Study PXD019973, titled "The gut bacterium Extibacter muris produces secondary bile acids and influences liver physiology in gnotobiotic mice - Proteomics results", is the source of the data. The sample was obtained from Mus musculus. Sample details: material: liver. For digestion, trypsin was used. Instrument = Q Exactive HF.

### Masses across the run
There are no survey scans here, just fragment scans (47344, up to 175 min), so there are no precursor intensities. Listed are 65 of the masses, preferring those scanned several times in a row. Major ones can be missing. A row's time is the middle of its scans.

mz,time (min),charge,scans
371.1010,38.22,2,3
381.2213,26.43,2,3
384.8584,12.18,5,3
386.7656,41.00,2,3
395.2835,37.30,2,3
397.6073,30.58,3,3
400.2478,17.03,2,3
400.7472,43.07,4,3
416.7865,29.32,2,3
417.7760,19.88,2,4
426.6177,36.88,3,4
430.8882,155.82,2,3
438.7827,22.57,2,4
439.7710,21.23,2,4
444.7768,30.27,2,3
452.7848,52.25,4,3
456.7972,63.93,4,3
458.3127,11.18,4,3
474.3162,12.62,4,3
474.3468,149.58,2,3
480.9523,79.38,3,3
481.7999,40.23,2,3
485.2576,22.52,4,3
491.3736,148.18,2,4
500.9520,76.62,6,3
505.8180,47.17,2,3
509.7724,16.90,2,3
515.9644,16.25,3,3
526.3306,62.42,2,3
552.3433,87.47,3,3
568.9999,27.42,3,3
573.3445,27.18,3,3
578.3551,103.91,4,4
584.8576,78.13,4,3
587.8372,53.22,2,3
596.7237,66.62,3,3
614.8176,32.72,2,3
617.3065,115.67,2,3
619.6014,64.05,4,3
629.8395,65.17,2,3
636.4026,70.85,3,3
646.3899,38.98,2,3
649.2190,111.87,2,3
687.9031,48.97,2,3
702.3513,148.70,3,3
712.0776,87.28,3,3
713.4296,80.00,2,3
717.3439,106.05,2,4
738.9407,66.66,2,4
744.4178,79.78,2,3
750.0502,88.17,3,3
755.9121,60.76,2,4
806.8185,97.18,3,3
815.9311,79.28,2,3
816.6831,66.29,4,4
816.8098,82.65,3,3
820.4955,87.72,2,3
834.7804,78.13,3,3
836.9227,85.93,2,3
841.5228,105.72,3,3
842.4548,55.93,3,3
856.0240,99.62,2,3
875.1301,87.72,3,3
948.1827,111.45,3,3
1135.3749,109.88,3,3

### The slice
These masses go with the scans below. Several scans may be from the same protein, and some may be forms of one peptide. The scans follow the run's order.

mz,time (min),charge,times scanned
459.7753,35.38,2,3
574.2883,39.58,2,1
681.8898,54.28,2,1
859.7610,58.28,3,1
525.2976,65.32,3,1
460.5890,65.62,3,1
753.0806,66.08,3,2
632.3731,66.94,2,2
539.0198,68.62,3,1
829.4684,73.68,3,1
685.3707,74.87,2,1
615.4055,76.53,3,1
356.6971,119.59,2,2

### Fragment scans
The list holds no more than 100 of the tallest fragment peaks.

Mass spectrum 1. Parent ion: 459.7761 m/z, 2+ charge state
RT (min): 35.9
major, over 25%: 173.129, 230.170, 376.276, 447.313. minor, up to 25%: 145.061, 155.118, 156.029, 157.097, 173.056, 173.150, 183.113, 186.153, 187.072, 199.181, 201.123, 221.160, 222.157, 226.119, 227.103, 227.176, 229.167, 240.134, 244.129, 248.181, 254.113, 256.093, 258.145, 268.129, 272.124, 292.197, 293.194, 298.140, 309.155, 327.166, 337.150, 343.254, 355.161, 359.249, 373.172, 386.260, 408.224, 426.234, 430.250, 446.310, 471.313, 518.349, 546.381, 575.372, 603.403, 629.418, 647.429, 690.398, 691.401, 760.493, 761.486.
Annotation: 145.06 [a(2)+]; 157.10 [int GV]; 173.06 [b(2)+]; 173.13 [int VT-CO]; 183.11 [int VT-H2O]; 201.12 [int VT]; 230.17 [tag ion]; 240.13 [int GVT-H2O]; 244.13 [a(3)+]; 254.11 [b(3)-H2O+]; 258.15 [int GVT]; 272.12 [b(3)+]; 355.16 [b(4)-H2O+]; 359.25 [y(1)-NH3+]; 373.17 [b(4)+]; 376.28 [y(1)+]; 447.31 [y(2)+]; 546.38 [y(3)+]; 629.42 [y(4)-H2O+]; 647.43 [y(4)+]
Best candidate: DGVTVAK[TMT6plex] - secure, 98%

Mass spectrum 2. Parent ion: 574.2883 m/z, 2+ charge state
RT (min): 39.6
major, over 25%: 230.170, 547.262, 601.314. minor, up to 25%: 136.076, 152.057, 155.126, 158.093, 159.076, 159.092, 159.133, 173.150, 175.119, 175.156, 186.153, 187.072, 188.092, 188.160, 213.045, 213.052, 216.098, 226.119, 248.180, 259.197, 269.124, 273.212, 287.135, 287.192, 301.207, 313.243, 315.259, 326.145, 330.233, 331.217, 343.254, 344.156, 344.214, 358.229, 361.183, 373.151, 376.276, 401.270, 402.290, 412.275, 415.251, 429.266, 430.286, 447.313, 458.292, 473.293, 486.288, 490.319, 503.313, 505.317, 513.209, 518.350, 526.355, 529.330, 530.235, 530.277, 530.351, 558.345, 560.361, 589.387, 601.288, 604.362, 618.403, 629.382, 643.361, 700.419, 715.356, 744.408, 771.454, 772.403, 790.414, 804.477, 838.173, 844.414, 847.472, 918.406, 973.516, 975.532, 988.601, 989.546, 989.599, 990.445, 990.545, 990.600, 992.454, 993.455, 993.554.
Annotation: 158.09 [y(1)-NH3+]; 159.09 [Imm-W]; 175.12 [y(1)+]; 230.17 [tag ion]; 259.20 [a(1)+]; 287.14 [y(2)-NH3+]; 287.19 [b(1)+]; 330.23 [a(2)+]; 344.16 [y(3)-NH3+]; 358.23 [b(2)+]; 361.18 [y(3)+]; 373.15 [int WGE]; 401.27 [a(3)+]; 429.27 [b(3)+]; 458.29 [a(4)+]; 486.29 [b(4)+]; 530.24 [y(4)-NH3+]; 547.26 [y(4)+]; 601.31 [b(5)+]; 844.41 [b(7)+]
Best candidate: [TMT6plex]-GAAGDWGER - secure, 99%

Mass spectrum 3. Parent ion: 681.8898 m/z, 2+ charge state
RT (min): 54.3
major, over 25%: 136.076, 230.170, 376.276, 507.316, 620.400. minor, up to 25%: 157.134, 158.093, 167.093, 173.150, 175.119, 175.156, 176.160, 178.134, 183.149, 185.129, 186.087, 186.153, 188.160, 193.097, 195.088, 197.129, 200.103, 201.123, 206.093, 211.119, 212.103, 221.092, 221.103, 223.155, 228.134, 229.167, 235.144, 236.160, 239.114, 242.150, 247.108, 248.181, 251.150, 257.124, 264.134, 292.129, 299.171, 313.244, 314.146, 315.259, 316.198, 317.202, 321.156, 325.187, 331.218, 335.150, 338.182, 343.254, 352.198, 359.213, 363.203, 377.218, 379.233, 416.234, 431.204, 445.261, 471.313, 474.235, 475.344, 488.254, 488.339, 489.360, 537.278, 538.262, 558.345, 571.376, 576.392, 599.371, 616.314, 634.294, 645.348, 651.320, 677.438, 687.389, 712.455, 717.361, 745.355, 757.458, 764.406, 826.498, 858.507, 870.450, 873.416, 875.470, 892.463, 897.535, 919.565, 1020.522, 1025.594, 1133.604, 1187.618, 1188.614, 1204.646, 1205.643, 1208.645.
Annotation: 136.08 [Imm-Y]; 158.09 [y(1)-NH3+]; 175.12 [y(1)+]; 230.17 [tag ion]; 299.17 [int LNA]; 314.15 [int NAQ]; 315.26 [a(1)+]; 321.16 [y(2)-NH3+]; 338.18 [y(2)+]; 343.25 [b(1)+]; 471.31 [b(2)+]; 537.28 [y(4)+]; 571.38 [a(3)+]; 599.37 [b(3)+]; 634.29 [y(5)-NH3+]; 651.32 [y(5)+]; 712.46 [b(4)+]; 764.41 [y(6)+]; 826.50 [b(5)+]; 892.46 [y(7)+]; 897.54 [b(6)+]; 1020.52 [y(8)+]; 1025.59 [b(7)+]
Best candidate: [TMT6plex]-LQQLNAQYR - secure, 99%
Looks chimeric with: [TMT6plex]-SQLETSLK[TMT6plex], 2+, precursor 682.42. Ions: 376.28 [y(1)+]; 445.26 [b(2)+]; 489.36 [y(2)+]; 558.35 [b(3)+]; 576.39 [y(3)+]; 677.44 [y(4)+]; 687.39 [b(4)+]; 875.47 [b(6)+]; 919.57 [y(6)+]

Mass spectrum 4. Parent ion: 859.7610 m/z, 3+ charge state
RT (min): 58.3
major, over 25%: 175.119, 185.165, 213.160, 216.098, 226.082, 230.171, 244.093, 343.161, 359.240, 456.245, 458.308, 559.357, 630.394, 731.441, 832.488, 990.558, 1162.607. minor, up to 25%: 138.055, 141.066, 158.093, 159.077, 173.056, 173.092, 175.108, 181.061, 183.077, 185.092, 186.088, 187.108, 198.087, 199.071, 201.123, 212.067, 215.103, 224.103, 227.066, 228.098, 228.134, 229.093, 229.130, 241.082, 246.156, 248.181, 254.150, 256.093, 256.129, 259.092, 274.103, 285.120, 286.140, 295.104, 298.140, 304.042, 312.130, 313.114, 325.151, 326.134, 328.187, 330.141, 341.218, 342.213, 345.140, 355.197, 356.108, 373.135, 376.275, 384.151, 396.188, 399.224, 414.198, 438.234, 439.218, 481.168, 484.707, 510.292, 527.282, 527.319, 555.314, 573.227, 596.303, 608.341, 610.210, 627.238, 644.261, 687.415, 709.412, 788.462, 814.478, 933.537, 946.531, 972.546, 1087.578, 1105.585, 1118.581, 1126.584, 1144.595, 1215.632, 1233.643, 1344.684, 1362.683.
Annotation: 141.07 [int GT-H2O]; 158.09 [y(1)-NH3+]; 159.08 [int GT]; 173.06 [int GD]; 173.09 [int TA]; 175.12 [y(1)+]; 185.17 [int VL-CO]; 186.09 [int AN]; 187.11 [int DV-CO]; 198.09 [int NT-H2O]; 201.12 [int TV]; 213.16 [int VL]; 215.10 [int DV]; 216.10 [int NT]; 226.08 [int NE-H2O]; 229.09 [int NN]; 229.13 [y(2)-NH3+]; 230.17 [tag ion]; 241.08 [int EE-H2O]; 244.09 [int NE]; 246.16 [y(2)+]; 256.09 [int DGT-H2O]; 259.09 [int EE]; 274.10 [int DGT]; 286.14 [int DVA]; 312.13 [int NNT-H2O]; 330.14 [int NNT]; 342.21 [y(3)-NH3+]; 345.14 [int TNE]; 359.24 [y(3)+]; 373.14 [int NEE]; 458.31 [y(4)+]; 559.36 [y(5)+]; 630.39 [y(6)+]; 731.44 [y(7)+]; 814.48 [y(8)-H2O+]; 832.49 [y(8)+]; 933.54 [y(9)+]; 972.55 [y(10)-H2O+]; 990.56 [y(10)+]; 1087.58 [y(11)-H2O+]; 1105.59 [y(11)+]; 1144.60 [y(12)-H2O+]; 1162.61 [y(12)+]; 1215.63 [y(13)-H2O+]; 1233.64 [y(13)+]; 1344.68 [y(14)-H2O+]; 1362.68 [y(14)+]
Best candidate: [TMT6plex]-QDVANNTNEEAGDGTTTATVLAR - secure, 99%

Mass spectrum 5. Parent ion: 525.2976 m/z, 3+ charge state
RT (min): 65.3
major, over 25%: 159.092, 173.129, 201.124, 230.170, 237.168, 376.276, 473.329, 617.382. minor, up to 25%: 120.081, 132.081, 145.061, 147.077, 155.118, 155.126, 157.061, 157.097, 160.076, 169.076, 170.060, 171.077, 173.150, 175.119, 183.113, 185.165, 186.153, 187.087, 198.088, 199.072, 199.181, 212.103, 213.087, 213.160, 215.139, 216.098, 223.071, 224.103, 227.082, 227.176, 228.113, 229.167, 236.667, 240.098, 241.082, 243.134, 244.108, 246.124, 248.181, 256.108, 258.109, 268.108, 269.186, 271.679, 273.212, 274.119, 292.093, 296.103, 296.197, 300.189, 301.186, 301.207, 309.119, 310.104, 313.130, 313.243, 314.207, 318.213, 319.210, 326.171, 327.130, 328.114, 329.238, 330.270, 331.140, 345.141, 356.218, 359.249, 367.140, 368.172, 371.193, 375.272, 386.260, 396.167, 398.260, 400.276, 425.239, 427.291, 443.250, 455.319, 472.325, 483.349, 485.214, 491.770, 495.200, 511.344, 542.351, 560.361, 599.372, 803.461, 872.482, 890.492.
Annotation: 145.06 [int GS]; 159.09 [Imm-W]; 173.13 [a(2)+]; 183.11 [b(2)-H2O+]; 185.17 [int VI-CO]; 198.09 [int QS-H2O]; 199.18 [int II-CO]; 201.12 [b(2)+]; 213.16 [int VI]; 215.14 [int IE-CO]; 216.10 [int QS]; 227.18 [int II]; 230.17 [tag ion]; 237.17 [y(2)++]; 240.10 [int EQ-H2O]; 243.13 [int IE]; 244.11 [int WG]; 246.12 [int SW-CO]; 256.11 [int SW-H2O]; 258.11 [int EQ]; 271.68 [y(3)-H2O++]; 274.12 [int SW]; 296.20 [b(3)-H2O+]; 300.19 [y(4)-H2O++]; 313.13 [int SWG-H2O]; 314.21 [b(3)+]; 327.13 [int EQS-H2O]; 331.14 [int SWG]; 345.14 [int EQS]; 356.22 [int IIE]; 359.25 [y(1)-NH3+]; 371.19 [int IEQ]; 376.28 [y(1)+]; 427.29 [b(4)+]; 455.32 [y(2)-H2O+]; 473.33 [y(2)+]; 542.35 [y(3)-H2O+]; 560.36 [y(3)+]; 599.37 [y(4)-H2O+]; 617.38 [y(4)+]; 803.46 [y(5)+]; 872.48 [y(6)-H2O+]; 890.49 [y(6)+]
Best candidate: TVIIEQSWGSPK[TMT6plex] - secure, 99%

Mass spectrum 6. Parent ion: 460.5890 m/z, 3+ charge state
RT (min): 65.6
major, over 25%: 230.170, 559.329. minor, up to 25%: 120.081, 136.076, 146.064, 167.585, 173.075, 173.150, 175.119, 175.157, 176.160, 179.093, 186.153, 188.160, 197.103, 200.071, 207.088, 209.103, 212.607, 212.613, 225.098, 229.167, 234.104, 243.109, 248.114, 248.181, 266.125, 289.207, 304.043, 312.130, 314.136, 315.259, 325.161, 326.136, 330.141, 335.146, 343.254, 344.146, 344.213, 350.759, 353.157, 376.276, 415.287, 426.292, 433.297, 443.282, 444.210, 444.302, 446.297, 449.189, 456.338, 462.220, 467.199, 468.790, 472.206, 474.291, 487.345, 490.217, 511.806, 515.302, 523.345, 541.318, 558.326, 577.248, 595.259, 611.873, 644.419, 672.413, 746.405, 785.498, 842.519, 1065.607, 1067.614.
Annotation: 209.10 [int AH]; 225.10 [y(2)-H2O+]; 230.17 [tag ion]; 234.10 [y(4)++]; 243.11 [y(2)+]; 266.13 [int GAH]; 312.13 [y(3)-H2O+]; 315.26 [a(1)+]; 330.14 [y(3)+]; 343.25 [b(1)+]; 353.16 [int GAHS]; 426.29 [b(2)-H2O+]; 444.30 [b(2)+]; 449.19 [y(4)-H2O+]; 467.20 [y(4)+]; 541.32 [b(3)-H2O+]; 559.33 [b(3)+]; 577.25 [y(6)-H2O+]; 595.26 [y(6)+]; 644.42 [a(4)+]; 672.41 [b(4)+]; 785.50 [b(5)+]; 842.52 [b(6)+]
Best candidate: [TMT6plex]-LTDLLGAHSHS - secure, 99%

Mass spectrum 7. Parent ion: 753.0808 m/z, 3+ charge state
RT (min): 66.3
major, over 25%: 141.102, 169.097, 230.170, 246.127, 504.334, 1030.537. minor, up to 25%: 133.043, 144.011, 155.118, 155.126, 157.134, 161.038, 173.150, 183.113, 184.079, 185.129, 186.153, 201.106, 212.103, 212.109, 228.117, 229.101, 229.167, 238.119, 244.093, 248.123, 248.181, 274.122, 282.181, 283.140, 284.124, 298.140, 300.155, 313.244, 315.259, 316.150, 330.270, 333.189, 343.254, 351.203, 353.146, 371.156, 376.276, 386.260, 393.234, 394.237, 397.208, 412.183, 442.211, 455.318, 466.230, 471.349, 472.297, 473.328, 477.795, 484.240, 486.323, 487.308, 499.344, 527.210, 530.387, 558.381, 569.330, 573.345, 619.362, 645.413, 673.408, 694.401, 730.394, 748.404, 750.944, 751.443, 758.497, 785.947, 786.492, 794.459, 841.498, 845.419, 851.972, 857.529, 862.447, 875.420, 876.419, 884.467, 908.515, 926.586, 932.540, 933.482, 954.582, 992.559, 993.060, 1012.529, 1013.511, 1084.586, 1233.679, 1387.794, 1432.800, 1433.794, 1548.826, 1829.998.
Annotation: 133.04 [a(1)+]; 230.17 [tag ion]; 246.13 [a(2)+]; 274.12 [b(2)+]; 282.18 [int IPA]; 283.14 [int PAN]; 298.14 [int LDS-H2O]; 300.16 [int ALD]; 316.15 [int LDS]; 376.28 [y(1)+]; 397.21 [int PALD]; 412.18 [int PANE]; 442.21 [b(4)+]; 484.24 [int PALDS]; 486.32 [y(2)-H2O+]; 487.31 [y(2)-NH3+]; 504.33 [y(2)+]; 527.21 [int PANED]; 558.38 [int SLK[TMT6plex]]; 619.36 [y(3)+]; 673.41 [int DSLK[TMT6plex]]; 694.40 [y(8)++]; 730.39 [y(4)-H2O+]; 748.40 [y(4)+]; 750.94 [y(9)++]; 751.44 [y(9)++ M+1]; 785.95 [y(10)-NH3++]; 794.46 [y(10)++]; 845.42 [y(5)-NH3+]; 851.97 [y(11)++]; 862.45 [y(5)+]; 908.52 [y(12)++]; 933.48 [y(6)+]; 992.56 [y(14)++]; 993.06 [y(14)++ M+1]; 1012.53 [y(7)-H2O+]; 1013.51 [y(7)-NH3+]; 1030.54 [y(7)+]; 1387.79 [y(8)+]
Best candidate: C[Carbamidomethyl]IPALDSLK[TMT6plex]PANEDQK[TMT6plex] - secure, 99%

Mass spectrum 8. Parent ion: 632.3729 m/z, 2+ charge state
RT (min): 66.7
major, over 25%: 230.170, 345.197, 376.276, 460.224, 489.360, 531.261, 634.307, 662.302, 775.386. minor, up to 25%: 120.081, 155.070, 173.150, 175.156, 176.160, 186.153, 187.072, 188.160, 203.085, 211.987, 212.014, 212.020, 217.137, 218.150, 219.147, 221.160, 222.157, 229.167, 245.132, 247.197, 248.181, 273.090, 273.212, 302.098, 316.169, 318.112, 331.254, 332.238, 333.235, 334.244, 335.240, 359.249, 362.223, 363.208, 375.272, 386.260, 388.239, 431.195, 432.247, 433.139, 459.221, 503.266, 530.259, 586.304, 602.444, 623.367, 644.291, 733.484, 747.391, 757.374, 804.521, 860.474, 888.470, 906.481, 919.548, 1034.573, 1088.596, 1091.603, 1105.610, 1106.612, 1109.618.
Annotation: 187.07 [int DA]; 203.09 [int AM]; 217.14 [int ML-CO]; 230.17 [tag ion]; 245.13 [int ML]; 316.17 [int AML]; 318.11 [int DAM]; 345.20 [b(1)+]; 359.25 [y(1)-NH3+]; 376.28 [y(1)+]; 431.20 [int DAML]; 460.22 [b(2)+]; 489.36 [y(2)+]; 503.27 [a(3)+]; 531.26 [b(3)+]; 602.44 [y(3)+]; 623.37 [prec-H2O++]; 634.31 [a(4)+]; 644.29 [b(4)-H2O+]; 662.30 [b(4)+]; 733.48 [y(4)+]; 747.39 [a(5)+]; 757.37 [b(5)-H2O+]; 775.39 [b(5)+]; 804.52 [y(5)+]; 860.47 [a(6)+]; 888.47 [b(6)+]; 919.55 [y(6)+]
Best candidate: [TMT6plex]-DDAMLLK[TMT6plex] - secure, 99%

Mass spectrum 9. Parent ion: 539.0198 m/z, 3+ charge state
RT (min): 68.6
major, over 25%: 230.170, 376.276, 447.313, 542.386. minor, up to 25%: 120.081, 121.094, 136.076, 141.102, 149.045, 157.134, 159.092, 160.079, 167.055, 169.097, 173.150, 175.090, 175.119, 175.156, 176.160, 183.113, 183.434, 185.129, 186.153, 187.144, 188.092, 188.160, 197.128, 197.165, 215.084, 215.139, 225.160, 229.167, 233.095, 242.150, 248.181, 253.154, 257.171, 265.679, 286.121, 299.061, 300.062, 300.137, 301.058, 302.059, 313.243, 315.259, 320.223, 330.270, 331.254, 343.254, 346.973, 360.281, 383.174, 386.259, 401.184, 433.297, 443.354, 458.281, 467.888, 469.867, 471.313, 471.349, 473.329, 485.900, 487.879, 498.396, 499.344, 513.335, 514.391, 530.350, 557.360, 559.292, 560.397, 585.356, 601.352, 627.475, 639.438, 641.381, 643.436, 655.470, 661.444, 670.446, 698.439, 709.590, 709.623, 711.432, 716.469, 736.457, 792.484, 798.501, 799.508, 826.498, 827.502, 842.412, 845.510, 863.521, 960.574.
Annotation: 157.13 [a(2)+]; 185.13 [b(2)+]; 230.17 [tag ion]; 300.14 [int PAM]; 376.28 [y(1)+]; 401.18 [int PAMT]; 447.31 [y(2)+]; 514.39 [a(3)+]; 542.39 [b(3)+]; 560.40 [y(3)+]; 627.48 [a(4)+]; 639.44 [int K[TMT6plex]IPA]; 643.44 [y(4)-H2O+]; 655.47 [b(4)+]; 661.44 [y(4)+]; 792.48 [y(5)+]; 845.51 [y(6)-H2O+]; 863.52 [y(6)+]; 960.57 [y(7)+]
Best candidate: ALK[TMT6plex]IPAMTIAK[TMT6plex] - secure, 99%

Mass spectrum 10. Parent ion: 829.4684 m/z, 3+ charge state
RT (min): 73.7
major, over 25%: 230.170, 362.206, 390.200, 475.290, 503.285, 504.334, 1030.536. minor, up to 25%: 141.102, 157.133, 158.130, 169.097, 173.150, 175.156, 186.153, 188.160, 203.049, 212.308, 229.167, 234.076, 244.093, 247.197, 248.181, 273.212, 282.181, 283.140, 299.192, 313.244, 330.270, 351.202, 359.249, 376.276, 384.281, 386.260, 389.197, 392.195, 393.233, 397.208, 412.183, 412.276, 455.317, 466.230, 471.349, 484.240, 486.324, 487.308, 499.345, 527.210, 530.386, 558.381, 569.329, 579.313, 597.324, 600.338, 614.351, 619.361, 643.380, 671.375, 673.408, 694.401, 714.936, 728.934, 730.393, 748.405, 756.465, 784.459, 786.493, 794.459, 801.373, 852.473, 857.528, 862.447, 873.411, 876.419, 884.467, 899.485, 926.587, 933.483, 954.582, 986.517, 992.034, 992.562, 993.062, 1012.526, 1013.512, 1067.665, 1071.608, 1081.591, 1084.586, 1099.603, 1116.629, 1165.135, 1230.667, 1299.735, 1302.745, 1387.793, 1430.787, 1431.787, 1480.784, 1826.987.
Relative to scan 7, this peptide measures about 229.16 Da heavier. Recurring here: scan 7's y(4)+, y(5)+, y(6)+, y(7)+, y(8)+, y(8)++, y(10)++ and y(14)++. Shifted by that mass: that scan's b(2)+ to 503.29, b(4)+ to 671.38.
Annotation: 141.10 [int PA-CO]; 169.10 [int PA]; 230.17 [tag ion]; 244.09 [int NE]; 282.18 [int IPA]; 283.14 [int PAN]; 359.25 [y(1)-NH3+]; 362.21 [a(1)+]; 376.28 [y(1)+]; 390.20 [b(1)+]; 397.21 [int PALD]; 412.18 [int PANE]; 455.32 [int K[TMT6plex]P]; 471.35 [int LK[TMT6plex]]; 475.29 [a(2)+]; 484.24 [int PALDS]; 486.32 [y(2)-H2O+]; 487.31 [y(2)-NH3+]; 503.29 [b(2)+]; 504.33 [y(2)+]; 527.21 [int PANED]; 558.38 [int SLK[TMT6plex]]; 597.32 [int PALDSL]; 600.34 [b(3)+]; 619.36 [y(3)+]; 643.38 [a(4)+]; 671.38 [b(4)+]; 673.41 [int DSLK[TMT6plex]]; 694.40 [y(8)++]; 728.93 [b(9)++]; 730.39 [y(4)-H2O+]; 748.41 [y(4)+]; 756.47 [a(5)+]; 784.46 [b(5)+]; 794.46 [y(10)++]; 862.45 [y(5)+]; 899.49 [b(6)+]; 933.48 [y(6)+]; 986.52 [b(7)+]; 992.03 [b(14)++]; 992.56 [y(14)++]; 993.06 [y(14)++ M+1]; 1012.53 [y(7)-H2O+]; 1013.51 [y(7)-NH3+]; 1030.54 [y(7)+]; 1071.61 [a(8)+]; 1081.59 [b(8)-H2O+]; 1099.60 [b(8)+]; 1387.79 [y(8)+]
Best candidate: [TMT6plex]-C[Carbamidomethyl]IPALDSLK[TMT6plex]PANEDQK[TMT6plex] - secure, 99%

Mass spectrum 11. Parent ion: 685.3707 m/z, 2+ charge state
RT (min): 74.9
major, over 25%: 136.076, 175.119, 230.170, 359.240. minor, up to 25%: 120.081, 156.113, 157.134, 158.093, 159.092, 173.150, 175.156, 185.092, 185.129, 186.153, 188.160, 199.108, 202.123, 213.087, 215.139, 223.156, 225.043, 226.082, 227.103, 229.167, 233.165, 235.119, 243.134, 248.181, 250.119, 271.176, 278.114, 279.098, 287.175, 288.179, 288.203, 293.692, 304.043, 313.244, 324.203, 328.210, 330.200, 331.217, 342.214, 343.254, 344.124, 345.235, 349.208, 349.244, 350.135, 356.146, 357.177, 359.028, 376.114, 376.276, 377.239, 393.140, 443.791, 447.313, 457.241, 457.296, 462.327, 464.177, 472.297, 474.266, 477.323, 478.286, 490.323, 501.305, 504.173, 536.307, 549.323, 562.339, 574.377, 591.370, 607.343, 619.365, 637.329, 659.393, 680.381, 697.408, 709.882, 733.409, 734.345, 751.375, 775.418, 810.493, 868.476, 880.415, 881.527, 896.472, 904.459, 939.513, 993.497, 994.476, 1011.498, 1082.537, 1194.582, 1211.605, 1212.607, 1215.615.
Annotation: 120.08 [Imm-F]; 136.08 [Imm-Y]; 157.13 [int AI-CO]; 158.09 [y(1)-NH3+]; 175.12 [y(1)+]; 185.13 [int AI]; 215.14 [int LE-CO]; 230.17 [tag ion]; 243.13 [int LE]; 250.12 [int NY-CO]; 271.18 [y(2)-NH3+]; 278.11 [int NY]; 279.10 [int YD]; 288.20 [y(2)+]; 342.21 [y(3)-NH3+]; 349.24 [a(1)+]; 350.14 [int YDA]; 357.18 [int LEN]; 359.24 [y(3)+]; 377.24 [b(1)+]; 393.14 [int NYD]; 457.24 [y(4)-NH3+]; 462.33 [a(2)+]; 464.18 [int NYDA]; 474.27 [y(4)+]; 490.32 [b(2)+]; 591.37 [a(3)+]; 619.37 [b(3)+]; 637.33 [y(5)+]; 733.41 [b(4)+]; 734.35 [y(6)-NH3+]; 751.38 [y(6)+]; 868.48 [a(5)+]; 880.42 [y(7)+]; 896.47 [b(5)+]; 993.50 [y(8)+]; 994.48 [b(6)-NH3+]; 1011.50 [b(6)+]; 1082.54 [b(7)+]
Best candidate: [TMT6plex]-FLENYDAIR - secure, 99%

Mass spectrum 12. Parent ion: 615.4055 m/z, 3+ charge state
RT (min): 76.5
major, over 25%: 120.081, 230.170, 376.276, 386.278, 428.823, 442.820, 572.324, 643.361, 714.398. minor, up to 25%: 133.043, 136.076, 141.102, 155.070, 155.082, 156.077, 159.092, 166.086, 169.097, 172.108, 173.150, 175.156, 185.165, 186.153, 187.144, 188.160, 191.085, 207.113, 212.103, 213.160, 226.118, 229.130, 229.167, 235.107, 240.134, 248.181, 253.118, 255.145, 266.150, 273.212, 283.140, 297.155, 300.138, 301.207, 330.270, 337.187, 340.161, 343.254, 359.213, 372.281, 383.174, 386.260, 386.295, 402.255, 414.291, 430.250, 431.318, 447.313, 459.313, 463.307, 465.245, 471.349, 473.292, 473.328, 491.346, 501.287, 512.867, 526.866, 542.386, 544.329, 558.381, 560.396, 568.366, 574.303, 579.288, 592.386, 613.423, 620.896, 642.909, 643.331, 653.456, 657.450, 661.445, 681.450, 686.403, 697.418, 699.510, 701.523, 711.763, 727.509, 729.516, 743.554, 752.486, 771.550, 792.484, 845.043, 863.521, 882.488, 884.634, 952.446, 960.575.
Compared with scan 9, the neutral mass is about 229.16 Da heavier. The peaks in common include scan 9's y(1)+, y(2)+, y(3)+, y(4)+, y(5)+, y(6)+ and y(7)+. Shifted by that mass: scan 9's b(2)+ to 414.29, b(3)+ to 771.55, b(4)+ to 884.63.
Annotation: 230.17 [tag ion]; 273.21 [a(1)+]; 300.14 [int PAM]; 301.21 [b(1)+]; 376.28 [y(1)+]; 386.28 [b(3)++]; 386.30 [a(2)+]; 414.29 [b(2)+]; 442.82 [b(4)++]; 447.31 [y(2)+]; 491.35 [b(5)++]; 526.87 [b(6)++]; 542.39 [y(3)-H2O+]; 560.40 [y(3)+]; 592.39 [b(7)++]; 642.91 [b(8)++]; 661.45 [y(4)+]; 743.55 [a(3)+]; 771.55 [b(3)+]; 792.48 [y(5)+]; 863.52 [y(6)+]; 884.63 [b(4)+]; 960.58 [y(7)+]
Best candidate: [TMT6plex]-ALK[TMT6plex]IPAMTIAK[TMT6plex] - secure, 99%

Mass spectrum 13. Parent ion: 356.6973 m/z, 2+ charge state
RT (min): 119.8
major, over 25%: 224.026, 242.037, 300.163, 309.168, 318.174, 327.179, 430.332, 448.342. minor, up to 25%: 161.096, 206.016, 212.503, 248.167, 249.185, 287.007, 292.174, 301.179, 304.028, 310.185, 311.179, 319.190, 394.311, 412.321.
Annotation: -
Best candidate: unassigned

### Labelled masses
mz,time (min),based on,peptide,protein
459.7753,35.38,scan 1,DGVTVAK[TMT6plex],Hspd1
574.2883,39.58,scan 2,[TMT6plex]-GAAGDWGER,Nolc1
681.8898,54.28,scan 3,[TMT6plex]-LQQLNAQYR,Urad
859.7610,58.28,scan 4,[TMT6plex]-QDVANNTNEEAGDGTTTATVLAR,Hspd1
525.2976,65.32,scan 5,TVIIEQSWGSPK[TMT6plex],Hspd1
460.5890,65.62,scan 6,[TMT6plex]-LTDLLGAHSHS,Urad
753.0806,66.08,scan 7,C[Carbamidomethyl]IPALDSLK[TMT6plex]PANEDQK[TMT6plex],Hspd1
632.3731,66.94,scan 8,[TMT6plex]-DDAMLLK[TMT6plex],Hspd1 (or a close relative)
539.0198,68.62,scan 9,ALK[TMT6plex]IPAMTIAK[TMT6plex],Hspd1
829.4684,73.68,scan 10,[TMT6plex]-C[Carbamidomethyl]IPALDSLK[TMT6plex]PANEDQK[TMT6plex],Hspd1
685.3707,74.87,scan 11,[TMT6plex]-FLENYDAIR,Uchl3
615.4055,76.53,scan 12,[TMT6plex]-ALK[TMT6plex]IPAMTIAK[TMT6plex],Hspd1
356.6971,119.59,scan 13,no label,-

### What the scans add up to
- Scans 1, 4, 5, 7, 8, 9, 10 and 12: 6 peptides of 60 kDa heat shock protein, mitochondrial (Hspd1, P63038). These scans cover residues 61-72, 76-82, 99-121, 353-359, 447-462 and 471-481 of its 573 residues. 1 of the peptides could also come from a close relative.
- Scans 3 and 6: 2 peptides of 2-oxo-4-hydroxy-4-carboxy-5-ureidoimidazoline decarboxylase (Urad, Q283N4). These scans cover residues 104-112 and 162-172 of its 178 residues.